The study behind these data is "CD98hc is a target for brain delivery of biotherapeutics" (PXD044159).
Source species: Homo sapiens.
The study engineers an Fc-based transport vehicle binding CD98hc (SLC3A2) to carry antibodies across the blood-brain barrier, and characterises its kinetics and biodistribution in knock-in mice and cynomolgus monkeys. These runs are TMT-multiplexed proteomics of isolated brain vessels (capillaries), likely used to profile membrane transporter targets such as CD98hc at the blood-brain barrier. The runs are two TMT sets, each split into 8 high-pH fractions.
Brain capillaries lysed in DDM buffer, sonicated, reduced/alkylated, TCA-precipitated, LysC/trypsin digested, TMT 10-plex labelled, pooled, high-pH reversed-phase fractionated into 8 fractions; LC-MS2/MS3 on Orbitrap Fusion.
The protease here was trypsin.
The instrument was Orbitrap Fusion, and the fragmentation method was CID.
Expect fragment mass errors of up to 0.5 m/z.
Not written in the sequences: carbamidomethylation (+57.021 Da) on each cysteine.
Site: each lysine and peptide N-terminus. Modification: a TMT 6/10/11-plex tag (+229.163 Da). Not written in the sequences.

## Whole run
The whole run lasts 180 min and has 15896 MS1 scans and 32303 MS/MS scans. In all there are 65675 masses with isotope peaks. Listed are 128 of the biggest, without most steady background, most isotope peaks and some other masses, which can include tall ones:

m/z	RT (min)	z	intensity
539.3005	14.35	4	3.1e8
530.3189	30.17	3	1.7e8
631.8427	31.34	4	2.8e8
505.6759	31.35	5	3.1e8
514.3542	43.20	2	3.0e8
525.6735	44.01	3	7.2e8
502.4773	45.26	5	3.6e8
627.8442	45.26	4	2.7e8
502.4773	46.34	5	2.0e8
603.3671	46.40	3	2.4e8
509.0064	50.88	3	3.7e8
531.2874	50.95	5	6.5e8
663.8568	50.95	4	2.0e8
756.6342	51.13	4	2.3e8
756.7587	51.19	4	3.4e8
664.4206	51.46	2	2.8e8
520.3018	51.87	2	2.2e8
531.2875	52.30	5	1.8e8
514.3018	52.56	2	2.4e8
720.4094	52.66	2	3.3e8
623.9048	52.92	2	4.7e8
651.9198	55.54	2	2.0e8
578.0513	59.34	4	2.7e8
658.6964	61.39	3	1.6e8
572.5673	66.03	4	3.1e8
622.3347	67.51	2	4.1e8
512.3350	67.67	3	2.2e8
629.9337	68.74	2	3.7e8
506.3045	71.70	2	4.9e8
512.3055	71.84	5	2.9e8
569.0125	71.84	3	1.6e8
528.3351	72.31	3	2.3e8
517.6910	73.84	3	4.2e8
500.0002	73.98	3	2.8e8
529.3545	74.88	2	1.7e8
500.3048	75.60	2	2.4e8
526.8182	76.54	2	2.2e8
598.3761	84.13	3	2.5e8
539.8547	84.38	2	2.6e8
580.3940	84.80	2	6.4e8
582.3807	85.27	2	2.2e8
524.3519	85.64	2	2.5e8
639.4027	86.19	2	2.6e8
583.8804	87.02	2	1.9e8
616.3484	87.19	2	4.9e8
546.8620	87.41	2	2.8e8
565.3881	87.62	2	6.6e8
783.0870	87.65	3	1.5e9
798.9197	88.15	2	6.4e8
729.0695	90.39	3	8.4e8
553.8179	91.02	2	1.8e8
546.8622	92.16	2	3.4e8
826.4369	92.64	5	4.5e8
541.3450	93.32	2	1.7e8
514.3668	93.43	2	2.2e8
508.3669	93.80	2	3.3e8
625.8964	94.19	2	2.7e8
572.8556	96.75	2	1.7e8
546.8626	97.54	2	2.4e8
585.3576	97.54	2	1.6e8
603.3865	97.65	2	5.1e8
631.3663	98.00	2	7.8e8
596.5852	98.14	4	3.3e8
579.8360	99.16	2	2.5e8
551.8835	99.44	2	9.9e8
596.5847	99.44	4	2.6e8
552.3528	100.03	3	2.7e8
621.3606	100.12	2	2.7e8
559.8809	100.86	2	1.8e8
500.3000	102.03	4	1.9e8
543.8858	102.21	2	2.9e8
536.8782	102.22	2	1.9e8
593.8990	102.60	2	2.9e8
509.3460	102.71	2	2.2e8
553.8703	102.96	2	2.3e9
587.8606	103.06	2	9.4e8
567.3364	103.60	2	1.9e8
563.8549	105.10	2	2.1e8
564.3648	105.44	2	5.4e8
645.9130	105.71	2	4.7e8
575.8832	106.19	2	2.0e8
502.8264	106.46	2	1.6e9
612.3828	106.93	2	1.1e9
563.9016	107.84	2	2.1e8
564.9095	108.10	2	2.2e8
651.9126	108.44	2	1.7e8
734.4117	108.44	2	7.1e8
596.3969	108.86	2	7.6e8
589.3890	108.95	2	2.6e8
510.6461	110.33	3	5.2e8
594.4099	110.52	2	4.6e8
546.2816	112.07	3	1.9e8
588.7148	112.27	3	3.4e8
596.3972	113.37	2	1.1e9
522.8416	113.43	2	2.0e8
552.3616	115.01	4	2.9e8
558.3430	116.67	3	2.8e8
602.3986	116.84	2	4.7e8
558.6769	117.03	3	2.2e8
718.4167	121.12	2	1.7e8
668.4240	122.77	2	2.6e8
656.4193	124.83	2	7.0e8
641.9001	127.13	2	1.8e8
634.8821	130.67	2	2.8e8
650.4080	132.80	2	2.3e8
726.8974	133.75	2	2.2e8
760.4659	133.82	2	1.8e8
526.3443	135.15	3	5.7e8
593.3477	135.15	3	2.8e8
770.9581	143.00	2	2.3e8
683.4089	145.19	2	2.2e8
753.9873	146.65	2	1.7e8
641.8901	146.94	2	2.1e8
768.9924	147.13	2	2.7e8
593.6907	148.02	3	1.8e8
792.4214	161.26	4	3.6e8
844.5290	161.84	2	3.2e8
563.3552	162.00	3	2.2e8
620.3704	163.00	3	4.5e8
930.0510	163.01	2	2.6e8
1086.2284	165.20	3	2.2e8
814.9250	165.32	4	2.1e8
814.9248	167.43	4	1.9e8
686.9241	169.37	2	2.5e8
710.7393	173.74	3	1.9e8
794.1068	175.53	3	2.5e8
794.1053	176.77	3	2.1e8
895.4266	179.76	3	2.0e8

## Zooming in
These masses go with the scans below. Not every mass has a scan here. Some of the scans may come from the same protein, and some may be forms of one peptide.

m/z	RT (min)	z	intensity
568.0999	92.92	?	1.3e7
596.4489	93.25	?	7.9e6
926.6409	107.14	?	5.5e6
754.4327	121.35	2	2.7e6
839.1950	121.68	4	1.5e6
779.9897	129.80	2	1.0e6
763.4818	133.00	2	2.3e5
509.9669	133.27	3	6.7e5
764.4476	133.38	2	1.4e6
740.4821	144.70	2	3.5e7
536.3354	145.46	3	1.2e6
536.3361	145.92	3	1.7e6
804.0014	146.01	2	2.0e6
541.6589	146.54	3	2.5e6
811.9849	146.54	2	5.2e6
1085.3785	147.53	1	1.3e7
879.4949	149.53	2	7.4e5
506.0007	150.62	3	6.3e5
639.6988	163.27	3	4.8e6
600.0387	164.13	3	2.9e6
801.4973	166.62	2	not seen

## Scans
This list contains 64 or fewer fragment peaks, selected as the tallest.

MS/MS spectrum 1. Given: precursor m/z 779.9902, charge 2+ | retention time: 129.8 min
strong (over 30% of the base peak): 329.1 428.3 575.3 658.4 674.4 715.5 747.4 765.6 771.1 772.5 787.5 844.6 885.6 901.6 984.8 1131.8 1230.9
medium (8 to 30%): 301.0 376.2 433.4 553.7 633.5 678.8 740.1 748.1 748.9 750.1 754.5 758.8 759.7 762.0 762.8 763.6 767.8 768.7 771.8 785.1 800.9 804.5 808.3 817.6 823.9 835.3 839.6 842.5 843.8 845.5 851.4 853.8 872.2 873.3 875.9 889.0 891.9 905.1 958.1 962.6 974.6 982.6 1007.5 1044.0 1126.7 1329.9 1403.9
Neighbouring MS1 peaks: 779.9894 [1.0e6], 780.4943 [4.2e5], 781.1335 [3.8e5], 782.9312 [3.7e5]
Fragment ions:
| m/z | ion |
|---|---|
| 376.2 | y1+ |
| 433.4 | y2+ |
| 658.4 | y5+ |
| 715.5 | y6+ |
| 772.5 | y7+ |
| 885.6 | y8+ |
| 984.8 | y9+ |
| 1131.8 | y10+ |
| 1230.9 | y11+ |
| 329.1 | b1+ |
| 428.3 | b2+ |
| 575.3 | b3+ |
| 674.4 | b4+ |
| 787.5 | b5+ |
| 844.6 | b6+ |
| 901.6 | b7+ |
| 1126.7 | b10+ |
| 771.1 | prec-H2O++ |
| 845.5 | b6+ isotope |
Rank 1: VVFVLGGPGAGK [firm, 99%]
Protein: UMP-CMP kinase (CMPK1, P30085)

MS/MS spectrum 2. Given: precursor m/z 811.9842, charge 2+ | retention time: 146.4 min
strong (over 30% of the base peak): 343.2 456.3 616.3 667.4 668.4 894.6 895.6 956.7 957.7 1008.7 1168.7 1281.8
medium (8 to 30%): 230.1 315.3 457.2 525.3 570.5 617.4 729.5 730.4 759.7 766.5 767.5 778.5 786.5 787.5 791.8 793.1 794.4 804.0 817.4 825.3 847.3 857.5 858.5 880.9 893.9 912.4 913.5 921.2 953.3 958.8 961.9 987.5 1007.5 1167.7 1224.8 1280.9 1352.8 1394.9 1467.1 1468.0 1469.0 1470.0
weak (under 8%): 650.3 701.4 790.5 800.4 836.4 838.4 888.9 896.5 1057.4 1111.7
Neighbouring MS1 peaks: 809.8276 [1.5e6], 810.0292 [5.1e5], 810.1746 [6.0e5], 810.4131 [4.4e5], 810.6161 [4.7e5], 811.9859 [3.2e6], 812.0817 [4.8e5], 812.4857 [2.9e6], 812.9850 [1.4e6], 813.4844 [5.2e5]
Fragment ions:
| m/z | ion |
|---|---|
| 570.5 | y5+ |
| 667.4 | y6+ |
| 766.5 | y7+ |
| 894.6 | y9+ |
| 1167.7 | y11+ |
| 1280.9 | y12+ |
| 343.2 | b1+ |
| 456.3 | b2+ |
| 616.3 | b3+ |
| 729.5 | b4+ |
| 786.5 | b5+ |
| 857.5 | b6+ |
| 956.7 | b7+ |
| 650.3 | y6-NH3+ |
| 315.3 | a1+ |
| 701.4 | a4+ |
| 457.2 | b2+ isotope |
| 767.5 | y7+ isotope |
Rank 1: ILCIGAVPGLQPR [firm, 99%]
Protein: Rho guanine nucleotide exchange factor 17 (ARHGEF17, Q96PE2)

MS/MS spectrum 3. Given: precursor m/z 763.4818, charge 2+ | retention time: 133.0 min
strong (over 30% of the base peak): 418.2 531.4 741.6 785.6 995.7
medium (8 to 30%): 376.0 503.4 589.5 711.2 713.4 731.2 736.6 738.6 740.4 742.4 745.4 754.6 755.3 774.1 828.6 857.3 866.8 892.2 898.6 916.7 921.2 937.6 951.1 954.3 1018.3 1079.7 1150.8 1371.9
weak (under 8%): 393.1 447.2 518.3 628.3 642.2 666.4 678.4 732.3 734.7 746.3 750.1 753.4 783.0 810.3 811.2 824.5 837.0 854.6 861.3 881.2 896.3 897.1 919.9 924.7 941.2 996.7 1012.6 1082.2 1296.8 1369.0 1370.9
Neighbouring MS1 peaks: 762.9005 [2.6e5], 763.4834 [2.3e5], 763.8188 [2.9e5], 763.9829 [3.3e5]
Fragment ions:
| m/z | ion |
|---|---|
| 518.3 | y3+ |
| 589.5 | y4+ |
| 785.6 | y6+ |
| 898.6 | y7+ |
| 995.7 | y8+ |
| 418.2 | b2+ |
| 531.4 | b3+ |
| 628.3 | b4+ |
| 741.6 | b5+ |
| 937.6 | b7+ |
| 1079.7 | b9+ |
| 1150.8 | b10+ |
| 503.4 | a3+ |
| 754.6 | prec-H2O++ |
| 742.4 | b5+ isotope |
| 996.7 | y8+ isotope |
Rank 1: GMLPIPVAAAK [firm, 99%]
Protein: Calcium uptake protein 3, mitochondrial (MICU3, Q86XE3)

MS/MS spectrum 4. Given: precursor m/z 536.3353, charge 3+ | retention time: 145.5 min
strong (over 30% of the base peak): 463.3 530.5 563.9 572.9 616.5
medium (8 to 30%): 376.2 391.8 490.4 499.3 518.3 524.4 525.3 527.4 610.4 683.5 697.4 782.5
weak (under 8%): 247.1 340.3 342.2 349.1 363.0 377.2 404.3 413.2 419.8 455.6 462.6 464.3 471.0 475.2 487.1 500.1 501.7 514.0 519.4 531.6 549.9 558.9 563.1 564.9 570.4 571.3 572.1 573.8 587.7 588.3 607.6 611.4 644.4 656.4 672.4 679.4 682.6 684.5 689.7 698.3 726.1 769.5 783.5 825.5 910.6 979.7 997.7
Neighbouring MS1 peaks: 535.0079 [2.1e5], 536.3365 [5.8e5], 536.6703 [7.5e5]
Fragment ions:
| m/z | ion |
|---|---|
| 376.2 | y1+ |
| 463.3 | y2+ |
| 610.4 | y3+ |
| 697.4 | y4+ |
| 825.5 | y5+ |
| 413.2 | y5++ |
| 570.4 | b4+ |
| 683.5 | b5+ |
| 782.5 | b6+ |
| 391.8 | b6++ |
| 910.6 | b7+ |
| 499.3 | b8++ |
| 572.9 | b9++ |
| 616.5 | b10++ |
| 679.4 | y4-H2O+ |
| 404.3 | y5-H2O++ |
| 490.4 | b8-H2O++ |
| 563.9 | b9-H2O++ |
| 530.5 | prec-H2O+++ |
| 377.2 | y1+ isotope |
| 464.3 | y2+ isotope |
| 571.3 | b4+ isotope |
| 684.5 | b5+ isotope |
| 698.3 | y4+ isotope |
| 783.5 | b6+ isotope |
Rank 1: VGALLVQSFSK [firm, 99%]
Protein: Rho guanine nucleotide exchange factor 17 (ARHGEF17, Q96PE2)

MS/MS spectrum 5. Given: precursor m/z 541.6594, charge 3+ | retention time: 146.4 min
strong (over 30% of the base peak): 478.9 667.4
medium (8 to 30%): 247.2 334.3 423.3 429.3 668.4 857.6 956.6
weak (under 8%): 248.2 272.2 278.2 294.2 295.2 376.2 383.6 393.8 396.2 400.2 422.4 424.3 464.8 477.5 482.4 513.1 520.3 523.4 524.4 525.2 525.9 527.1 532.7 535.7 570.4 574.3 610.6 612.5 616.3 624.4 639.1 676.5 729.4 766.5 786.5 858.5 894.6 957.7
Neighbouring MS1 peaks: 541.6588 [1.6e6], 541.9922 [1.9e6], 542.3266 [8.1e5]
The same neutral mass as scan 2, at another charge and at about the same time. Shared peaks include scan 2's b5+, b6+, b7+, y5+, y6+ and y7+.
Fragment ions:
| m/z | ion |
|---|---|
| 570.4 | y5+ |
| 667.4 | y6+ |
| 334.3 | y6++ |
| 766.5 | y7+ |
| 786.5 | b5+ |
| 393.8 | b5++ |
| 857.6 | b6+ |
| 429.3 | b6++ |
| 956.6 | b7+ |
| 478.9 | b7++ |
| 612.5 | b10++ |
| 676.5 | b11++ |
| 535.7 | prec-H2O+++ |
| 668.4 | y6+ isotope |
| 858.5 | b6+ isotope |
| 957.7 | b7+ isotope |
Rank 1: ILCIGAVPGLQPR [firm, 99%]
Protein: Rho guanine nucleotide exchange factor 17 (ARHGEF17, Q96PE2)

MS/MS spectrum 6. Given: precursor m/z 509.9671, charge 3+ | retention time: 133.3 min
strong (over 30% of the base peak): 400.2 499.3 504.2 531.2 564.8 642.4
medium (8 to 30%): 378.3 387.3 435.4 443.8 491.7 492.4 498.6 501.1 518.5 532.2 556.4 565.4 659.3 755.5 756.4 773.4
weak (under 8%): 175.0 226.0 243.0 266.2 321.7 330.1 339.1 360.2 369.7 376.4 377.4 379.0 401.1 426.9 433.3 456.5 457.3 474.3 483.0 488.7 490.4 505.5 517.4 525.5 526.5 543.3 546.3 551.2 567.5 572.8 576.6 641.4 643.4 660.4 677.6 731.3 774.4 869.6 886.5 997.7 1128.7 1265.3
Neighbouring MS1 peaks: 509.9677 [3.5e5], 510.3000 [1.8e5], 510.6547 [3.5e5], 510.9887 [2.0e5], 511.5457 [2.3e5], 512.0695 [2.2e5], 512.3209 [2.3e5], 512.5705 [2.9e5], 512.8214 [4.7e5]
Fragment ions:
| m/z | ion |
|---|---|
| 175.0 | y1+ |
| 400.2 | y3+ |
| 531.2 | y4+ |
| 266.2 | y4++ |
| 659.3 | y5+ |
| 330.1 | y5++ |
| 773.4 | y6+ |
| 387.3 | y6++ |
| 886.5 | y7+ |
| 443.8 | y7++ |
| 543.3 | b3+ |
| 642.4 | b4+ |
| 755.5 | b5+ |
| 378.3 | b5++ |
| 869.6 | b6+ |
| 435.4 | b6++ |
| 997.7 | b7+ |
| 499.3 | b7++ |
| 1128.7 | b8+ |
| 564.8 | b8++ |
| 677.6 | b10++ |
| 490.4 | b7-H2O++ |
| 504.2 | prec-H2O+++ |
| 401.1 | y3+ isotope |
| 532.2 | y4+ isotope |
| 643.4 | b4+ isotope |
| 660.4 | y5+ isotope |
| 756.4 | b5+ isotope |
| 774.4 | y6+ isotope |
Rank 1: LLSVLNQMPQR [firm, 99%]
Protein: Neurobeachin (NBEA, Q8NFP9)

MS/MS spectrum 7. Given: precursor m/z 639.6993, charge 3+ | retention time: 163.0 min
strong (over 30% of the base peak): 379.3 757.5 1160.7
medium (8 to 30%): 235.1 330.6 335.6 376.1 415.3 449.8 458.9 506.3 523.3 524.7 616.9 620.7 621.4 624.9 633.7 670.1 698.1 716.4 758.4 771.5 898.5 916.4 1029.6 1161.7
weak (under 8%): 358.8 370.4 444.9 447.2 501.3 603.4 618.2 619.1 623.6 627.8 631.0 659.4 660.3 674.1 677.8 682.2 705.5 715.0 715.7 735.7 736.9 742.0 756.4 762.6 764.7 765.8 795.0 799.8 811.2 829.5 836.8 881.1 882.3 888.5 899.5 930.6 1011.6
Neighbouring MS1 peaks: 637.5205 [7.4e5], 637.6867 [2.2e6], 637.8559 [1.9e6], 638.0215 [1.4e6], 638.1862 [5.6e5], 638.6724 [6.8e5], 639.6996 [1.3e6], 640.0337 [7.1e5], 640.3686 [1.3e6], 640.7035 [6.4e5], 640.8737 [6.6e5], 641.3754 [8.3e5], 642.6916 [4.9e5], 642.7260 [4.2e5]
Fragment ions:
| m/z | ion |
|---|---|
| 523.3 | y2+ |
| 757.5 | y4+ |
| 379.3 | y4++ |
| 888.5 | y5+ |
| 444.9 | y5++ |
| 501.3 | y6++ |
| 795.0 | y12++ |
| 603.4 | b4+ |
| 716.4 | b5+ |
| 829.5 | b6+ |
| 916.4 | b7+ |
| 458.9 | b7++ |
| 1029.6 | b8+ |
| 1160.7 | b9+ |
| 698.1 | b11++ |
| 771.5 | b12++ |
| 898.5 | b7-H2O+ |
| 449.8 | b7-H2O++ |
| 1011.6 | b8-H2O+ |
| 620.7 | b10-H2O++ |
| 415.3 | a3+ or b6++ |
| 506.3 | y2-NH3+ or b8-H2O++ |
| 633.7 | prec-H2O+++ |
| 758.4 | y4+ isotope |
| 899.5 | b7-H2O+ isotope |
| 1161.7 | b9+ isotope |
Rank 1: VGGCLLSLMPHFK [firm, 99%]
Protein: Rho guanine nucleotide exchange factor 6 (ARHGEF6, Q15052)

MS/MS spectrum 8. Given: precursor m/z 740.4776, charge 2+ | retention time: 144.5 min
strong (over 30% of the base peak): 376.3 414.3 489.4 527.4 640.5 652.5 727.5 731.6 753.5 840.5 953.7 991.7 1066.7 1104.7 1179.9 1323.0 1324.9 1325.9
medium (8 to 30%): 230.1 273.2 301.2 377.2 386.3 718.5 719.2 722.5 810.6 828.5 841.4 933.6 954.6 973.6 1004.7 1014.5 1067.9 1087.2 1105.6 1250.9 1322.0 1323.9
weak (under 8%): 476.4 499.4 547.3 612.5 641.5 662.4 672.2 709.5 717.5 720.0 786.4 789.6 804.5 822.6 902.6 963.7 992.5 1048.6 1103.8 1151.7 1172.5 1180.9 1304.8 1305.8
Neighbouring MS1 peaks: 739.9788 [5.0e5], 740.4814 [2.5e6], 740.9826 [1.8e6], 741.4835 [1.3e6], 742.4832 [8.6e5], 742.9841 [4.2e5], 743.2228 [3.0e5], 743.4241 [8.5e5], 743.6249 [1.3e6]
Fragment ions:
| m/z | ion |
|---|---|
| 376.3 | y1+ |
| 489.4 | y2+ |
| 652.5 | y3+ |
| 753.5 | y4+ |
| 840.5 | y5+ |
| 953.7 | y6+ |
| 1066.7 | y7+ |
| 1179.9 | y8+ |
| 301.2 | b1+ |
| 414.3 | b2+ |
| 527.4 | b3+ |
| 640.5 | b4+ |
| 727.5 | b5+ |
| 828.5 | b6+ |
| 991.7 | b7+ |
| 1104.7 | b8+ |
| 822.6 | y5-H2O+ |
| 1048.6 | y7-H2O+ |
| 709.5 | b5-H2O+ |
| 810.6 | b6-H2O+ |
| 973.6 | b7-H2O+ |
| 273.2 | a1+ |
| 386.3 | a2+ |
| 499.4 | a3+ |
| 612.5 | a4+ |
| 963.7 | a7+ |
| 731.6 | prec-H2O++ |
| 377.2 | y1+ isotope |
| 641.5 | b4+ isotope |
| 841.4 | y5+ isotope |
| 954.6 | y6+ isotope |
| 992.5 | b7+ isotope |
| 1067.9 | y7+ isotope |
| 1105.6 | b8+ isotope |
| 1180.9 | y8+ isotope |
Rank 1: ALLLSTYIK [firm, 99%]
Protein: AP-2 complex subunit alpha-1 (AP2A1, O95782) (or a close relative)

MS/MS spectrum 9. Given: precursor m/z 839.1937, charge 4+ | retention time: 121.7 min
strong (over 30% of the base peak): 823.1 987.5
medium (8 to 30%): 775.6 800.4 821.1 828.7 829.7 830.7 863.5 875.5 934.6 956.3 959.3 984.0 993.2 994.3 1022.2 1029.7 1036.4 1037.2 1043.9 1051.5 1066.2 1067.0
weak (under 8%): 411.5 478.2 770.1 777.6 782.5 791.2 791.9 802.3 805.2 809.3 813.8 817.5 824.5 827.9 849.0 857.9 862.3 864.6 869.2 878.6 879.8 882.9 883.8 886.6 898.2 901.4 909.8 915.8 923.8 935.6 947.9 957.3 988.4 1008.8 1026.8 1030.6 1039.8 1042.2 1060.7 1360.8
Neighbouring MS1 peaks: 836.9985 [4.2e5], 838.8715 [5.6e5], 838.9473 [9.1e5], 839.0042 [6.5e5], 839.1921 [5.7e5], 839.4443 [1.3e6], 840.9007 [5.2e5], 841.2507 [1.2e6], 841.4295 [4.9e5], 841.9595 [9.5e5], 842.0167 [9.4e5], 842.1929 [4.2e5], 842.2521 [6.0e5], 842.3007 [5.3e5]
Fragment ions: no ion series assigned
Rank 1: unidentified

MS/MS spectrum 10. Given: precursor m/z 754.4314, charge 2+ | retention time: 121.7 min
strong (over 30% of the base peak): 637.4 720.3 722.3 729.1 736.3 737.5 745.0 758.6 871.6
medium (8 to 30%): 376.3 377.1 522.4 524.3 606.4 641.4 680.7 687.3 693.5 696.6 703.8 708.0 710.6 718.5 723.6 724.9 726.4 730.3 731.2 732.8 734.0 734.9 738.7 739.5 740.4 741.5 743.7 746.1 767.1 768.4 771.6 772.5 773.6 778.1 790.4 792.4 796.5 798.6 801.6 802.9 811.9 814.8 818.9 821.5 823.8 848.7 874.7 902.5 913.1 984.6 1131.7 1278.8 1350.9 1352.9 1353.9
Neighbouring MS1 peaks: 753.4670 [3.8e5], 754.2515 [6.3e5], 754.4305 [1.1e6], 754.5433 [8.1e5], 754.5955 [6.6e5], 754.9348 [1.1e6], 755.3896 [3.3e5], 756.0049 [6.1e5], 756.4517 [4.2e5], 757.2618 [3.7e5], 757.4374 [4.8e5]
Fragment ions:
| m/z | ion |
|---|---|
| 376.3 | y1+ |
| 637.4 | y4+ |
| 821.5 | y6+ |
| 984.6 | y7+ |
| 1131.7 | y8+ |
| 524.3 | b2+ |
| 687.3 | b3+ |
| 758.6 | b4+ |
| 871.6 | b5+ |
| 740.4 | b4-H2O+ |
| 745.0 | prec-H2O++ |
Rank 1: FFYAISSSK [firm, 99%]
Protein: Golgi pH regulator A (GPR89A, B7ZAQ6)

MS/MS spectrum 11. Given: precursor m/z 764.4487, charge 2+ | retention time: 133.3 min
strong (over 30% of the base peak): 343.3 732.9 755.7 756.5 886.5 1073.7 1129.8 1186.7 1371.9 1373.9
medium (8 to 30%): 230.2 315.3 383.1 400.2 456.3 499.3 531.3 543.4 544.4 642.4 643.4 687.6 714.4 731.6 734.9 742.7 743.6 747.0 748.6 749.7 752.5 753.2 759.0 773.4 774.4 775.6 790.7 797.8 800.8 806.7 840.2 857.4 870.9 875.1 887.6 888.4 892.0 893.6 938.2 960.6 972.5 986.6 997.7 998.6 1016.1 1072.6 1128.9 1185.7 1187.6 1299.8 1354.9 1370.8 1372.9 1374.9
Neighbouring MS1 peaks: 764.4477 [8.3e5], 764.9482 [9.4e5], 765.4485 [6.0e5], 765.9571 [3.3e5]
The same neutral mass as scan 6, in a different charge state and at about the same time. Shared peaks include that scan's b3+, b7+, b8+, y3+, y4+, y6+ and y7+.
Fragment ions:
| m/z | ion |
|---|---|
| 400.2 | y3+ |
| 531.3 | y4+ |
| 773.4 | y6+ |
| 886.5 | y7+ |
| 1072.6 | y9+ |
| 1185.7 | y10+ |
| 343.3 | b1+ |
| 456.3 | b2+ |
| 543.4 | b3+ |
| 997.7 | b7+ |
| 1128.9 | b8+ |
| 315.3 | a1+ |
| 642.4 | b4+ or y5-NH3+ |
| 755.7 | prec-H2O++ |
Rank 1: LLSVLNQMPQR [firm, 99%]
Protein: Neurobeachin (NBEA, Q8NFP9)

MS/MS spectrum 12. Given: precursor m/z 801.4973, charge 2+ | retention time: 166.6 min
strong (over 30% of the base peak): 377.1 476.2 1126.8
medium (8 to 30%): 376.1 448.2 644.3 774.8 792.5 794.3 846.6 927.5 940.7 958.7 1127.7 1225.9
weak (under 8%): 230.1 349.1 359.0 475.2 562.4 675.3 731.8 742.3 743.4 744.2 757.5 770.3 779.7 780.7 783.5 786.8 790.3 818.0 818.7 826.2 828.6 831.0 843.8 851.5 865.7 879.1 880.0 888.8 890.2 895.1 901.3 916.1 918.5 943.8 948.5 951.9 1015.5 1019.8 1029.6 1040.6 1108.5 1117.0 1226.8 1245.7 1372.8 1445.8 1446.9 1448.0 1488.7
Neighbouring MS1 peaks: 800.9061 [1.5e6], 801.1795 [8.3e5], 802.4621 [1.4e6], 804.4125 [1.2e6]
Fragment ions:
| m/z | ion |
|---|---|
| 376.1 | y1+ |
| 475.2 | y2+ |
| 562.4 | y3+ |
| 675.3 | y4+ |
| 958.7 | y6+ |
| 1029.6 | y7+ |
| 1126.8 | y8+ |
| 1225.9 | y9+ |
| 377.1 | b1+ |
| 476.2 | b2+ |
| 644.3 | b4+ |
| 927.5 | b6+ |
| 1040.6 | b7+ |
| 940.7 | y6-H2O+ |
| 349.1 | a1+ |
| 448.2 | a2+ |
| 792.5 | prec-H2O++ |
Rank 1: FVPAPWLSVK [firm, 99%]
Protein: AP-2 complex subunit alpha-1 (AP2A1, O95782) (or a close relative)

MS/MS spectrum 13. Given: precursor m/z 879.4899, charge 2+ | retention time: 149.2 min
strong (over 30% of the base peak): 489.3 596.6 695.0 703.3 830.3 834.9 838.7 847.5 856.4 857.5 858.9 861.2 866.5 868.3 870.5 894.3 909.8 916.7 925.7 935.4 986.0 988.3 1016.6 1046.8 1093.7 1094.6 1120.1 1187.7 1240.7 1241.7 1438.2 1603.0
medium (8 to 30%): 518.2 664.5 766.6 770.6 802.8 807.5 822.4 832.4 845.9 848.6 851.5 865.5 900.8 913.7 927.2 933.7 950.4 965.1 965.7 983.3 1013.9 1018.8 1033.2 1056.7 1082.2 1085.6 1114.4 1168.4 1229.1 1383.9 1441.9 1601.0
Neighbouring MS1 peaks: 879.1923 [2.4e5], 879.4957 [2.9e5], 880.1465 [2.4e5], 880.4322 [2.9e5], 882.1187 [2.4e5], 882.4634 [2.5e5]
Fragment ions: no ion series assigned
Rank 1: no peptide assigned

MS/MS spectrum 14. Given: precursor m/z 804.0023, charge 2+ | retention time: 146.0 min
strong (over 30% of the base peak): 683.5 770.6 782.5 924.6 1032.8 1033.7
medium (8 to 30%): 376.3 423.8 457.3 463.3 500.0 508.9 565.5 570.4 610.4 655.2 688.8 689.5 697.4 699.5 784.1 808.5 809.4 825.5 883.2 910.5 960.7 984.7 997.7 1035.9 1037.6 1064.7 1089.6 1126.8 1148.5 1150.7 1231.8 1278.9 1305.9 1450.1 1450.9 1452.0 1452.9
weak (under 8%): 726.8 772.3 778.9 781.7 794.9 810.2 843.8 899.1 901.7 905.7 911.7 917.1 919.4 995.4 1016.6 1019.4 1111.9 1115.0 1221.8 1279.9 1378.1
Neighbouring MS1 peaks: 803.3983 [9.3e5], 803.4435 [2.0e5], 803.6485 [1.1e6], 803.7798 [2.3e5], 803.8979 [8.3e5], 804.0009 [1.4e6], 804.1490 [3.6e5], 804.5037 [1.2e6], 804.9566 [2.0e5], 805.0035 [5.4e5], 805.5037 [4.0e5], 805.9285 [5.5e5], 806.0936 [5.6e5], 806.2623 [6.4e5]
Same neutral mass as scan 4, at another charge and at about the same time. Shared peaks include scan 4's b5+, b6+, b7+, y1+, y2+, y3+, y4+ and y5+.
Fragment ions:
| m/z | ion |
|---|---|
| 376.3 | y1+ |
| 463.3 | y2+ |
| 610.4 | y3+ |
| 697.4 | y4+ |
| 825.5 | y5+ |
| 924.6 | y6+ |
| 1037.6 | y7+ |
| 1150.7 | y8+ |
| 1221.8 | y9+ |
| 1278.9 | y10+ |
| 457.3 | b3+ |
| 570.4 | b4+ |
| 683.5 | b5+ |
| 782.5 | b6+ |
| 910.5 | b7+ |
| 997.7 | b8+ |
| 1231.8 | b10+ |
| 808.5 | y5-NH3+ |
| 794.9 | prec-H2O++ |
| 911.7 | b7+ isotope |
| 1279.9 | y10+ isotope |
Rank 1: VGALLVQSFSK [firm, 99%]
Protein: Rho guanine nucleotide exchange factor 17 (ARHGEF17, Q96PE2)

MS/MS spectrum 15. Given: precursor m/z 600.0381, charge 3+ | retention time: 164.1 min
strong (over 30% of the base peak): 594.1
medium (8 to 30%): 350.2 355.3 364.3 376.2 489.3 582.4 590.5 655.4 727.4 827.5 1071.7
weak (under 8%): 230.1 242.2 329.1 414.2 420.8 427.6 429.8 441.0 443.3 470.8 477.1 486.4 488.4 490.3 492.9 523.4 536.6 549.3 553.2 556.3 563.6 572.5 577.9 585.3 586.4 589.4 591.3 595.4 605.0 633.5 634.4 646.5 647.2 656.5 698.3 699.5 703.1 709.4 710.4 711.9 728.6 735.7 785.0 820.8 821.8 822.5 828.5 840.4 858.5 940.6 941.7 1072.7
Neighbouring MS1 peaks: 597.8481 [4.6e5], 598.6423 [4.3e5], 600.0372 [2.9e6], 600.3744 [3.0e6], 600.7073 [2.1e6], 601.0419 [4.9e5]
Fragment ions:
| m/z | ion |
|---|---|
| 376.2 | y1+ |
| 489.3 | y2+ |
| 590.5 | y3+ |
| 727.4 | y4+ |
| 364.3 | y4++ |
| 858.5 | y5+ |
| 429.8 | y5++ |
| 486.4 | y6++ |
| 735.7 | y11++ |
| 586.4 | b4+ |
| 699.5 | b5+ |
| 350.2 | b5++ |
| 827.5 | b6+ |
| 414.2 | b6++ |
| 940.6 | b7+ |
| 470.8 | b7++ |
| 1071.7 | b8+ |
| 605.0 | b9++ |
| 655.4 | b10++ |
| 711.9 | b11++ |
| 709.4 | y4-H2O+ |
| 646.5 | b10-H2O++ |
| 594.1 | prec-H2O+++ |
| 490.3 | y2+ isotope |
| 591.3 | y3+ isotope |
| 710.4 | y4-H2O+ isotope |
| 728.6 | y4+ isotope |
| 828.5 | b6+ isotope |
| 941.7 | b7+ isotope |
| 1072.7 | b8+ isotope |
Rank 1: VGTVLQLMHTLK [firm, 99%]
Protein: Neurobeachin (NBEA, Q8NFP9)

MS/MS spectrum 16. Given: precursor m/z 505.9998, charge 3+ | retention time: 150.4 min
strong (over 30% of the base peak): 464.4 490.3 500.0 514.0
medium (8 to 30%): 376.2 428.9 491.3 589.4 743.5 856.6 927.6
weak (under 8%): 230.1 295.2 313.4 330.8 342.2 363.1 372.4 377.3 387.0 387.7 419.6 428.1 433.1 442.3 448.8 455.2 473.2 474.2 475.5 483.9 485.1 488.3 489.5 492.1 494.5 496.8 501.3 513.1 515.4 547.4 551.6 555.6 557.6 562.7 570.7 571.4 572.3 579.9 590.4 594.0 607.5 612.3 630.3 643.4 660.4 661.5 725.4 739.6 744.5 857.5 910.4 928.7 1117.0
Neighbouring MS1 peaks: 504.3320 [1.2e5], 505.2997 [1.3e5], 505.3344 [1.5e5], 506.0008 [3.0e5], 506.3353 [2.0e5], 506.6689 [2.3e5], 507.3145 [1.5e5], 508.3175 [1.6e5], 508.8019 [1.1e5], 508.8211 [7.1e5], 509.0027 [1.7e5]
Fragment ions:
| m/z | ion |
|---|---|
| 376.2 | y1+ |
| 490.3 | y2+ |
| 589.4 | y3+ |
| 295.2 | y3++ |
| 660.4 | y4+ |
| 330.8 | y4++ |
| 494.5 | y7++ |
| 630.3 | b4+ |
| 743.5 | b5+ |
| 372.4 | b5++ |
| 856.6 | b6+ |
| 428.9 | b6++ |
| 927.6 | b7+ |
| 464.4 | b7++ |
| 514.0 | b8++ |
| 473.2 | y2-NH3+ |
| 572.3 | y3-NH3+ |
| 500.0 | prec-H2O+++ |
| 377.3 | y1+ isotope |
| 474.2 | y2-NH3+ isotope |
| 491.3 | y2+ isotope |
| 590.4 | y3+ isotope |
| 661.5 | y4+ isotope |
| 744.5 | b5+ isotope |
| 857.5 | b6+ isotope |
| 928.7 | b7+ isotope |
Rank 1: VLSTLLAVNK [firm, 99%]
Protein: Rho guanine nucleotide exchange factor 6 (ARHGEF6, Q15052)

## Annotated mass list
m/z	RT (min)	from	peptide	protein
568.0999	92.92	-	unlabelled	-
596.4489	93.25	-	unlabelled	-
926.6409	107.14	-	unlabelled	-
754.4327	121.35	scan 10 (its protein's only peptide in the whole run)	FFYAISSSK	GPR89A (rests on one peptide)
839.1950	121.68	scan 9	unlabelled	-
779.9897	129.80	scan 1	VVFVLGGPGAGK	CMPK1
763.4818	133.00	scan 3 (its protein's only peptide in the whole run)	GMLPIPVAAAK	MICU3 (rests on one peptide)
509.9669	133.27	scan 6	LLSVLNQMPQR	NBEA
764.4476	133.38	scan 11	LLSVLNQMPQR	NBEA
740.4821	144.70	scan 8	ALLLSTYIK	AP2A1 (or a close relative)
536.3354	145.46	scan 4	VGALLVQSFSK	ARHGEF17
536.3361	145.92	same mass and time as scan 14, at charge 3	VGALLVQSFSK	ARHGEF17
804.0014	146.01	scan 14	VGALLVQSFSK	ARHGEF17
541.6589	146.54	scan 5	ILCIGAVPGLQPR	ARHGEF17
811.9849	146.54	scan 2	ILCIGAVPGLQPR	ARHGEF17
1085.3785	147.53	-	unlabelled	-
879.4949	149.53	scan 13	unlabelled	-
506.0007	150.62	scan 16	VLSTLLAVNK	ARHGEF6
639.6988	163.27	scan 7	VGGCLLSLMPHFK	ARHGEF6
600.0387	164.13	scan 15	VGTVLQLMHTLK	NBEA
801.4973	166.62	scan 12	FVPAPWLSVK	AP2A1 (or a close relative)

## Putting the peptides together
- Scans 2, 4, 5 and 14: 2 peptides of Rho guanine nucleotide exchange factor 17 (ARHGEF17, Q96PE2). These scans cover residues 1144-1154 and 1550-1562 of its 2063 residues.
- Scans 6, 11 and 15: 2 peptides of Neurobeachin (NBEA, Q8NFP9). These scans cover residues 216-226 and 637-648 of its 2946 residues.
- Scans 7 and 16: 2 peptides of Rho guanine nucleotide exchange factor 6 (ARHGEF6, Q15052). These scans cover residues 99-108 and 316-328 of its 776 residues.
- Scans 8 and 12: 2 peptides of AP-2 complex subunit alpha-1 (AP2A1, O95782). These scans cover residues 251-260 and 539-547 of its 977 residues. Each could also come from a close relative.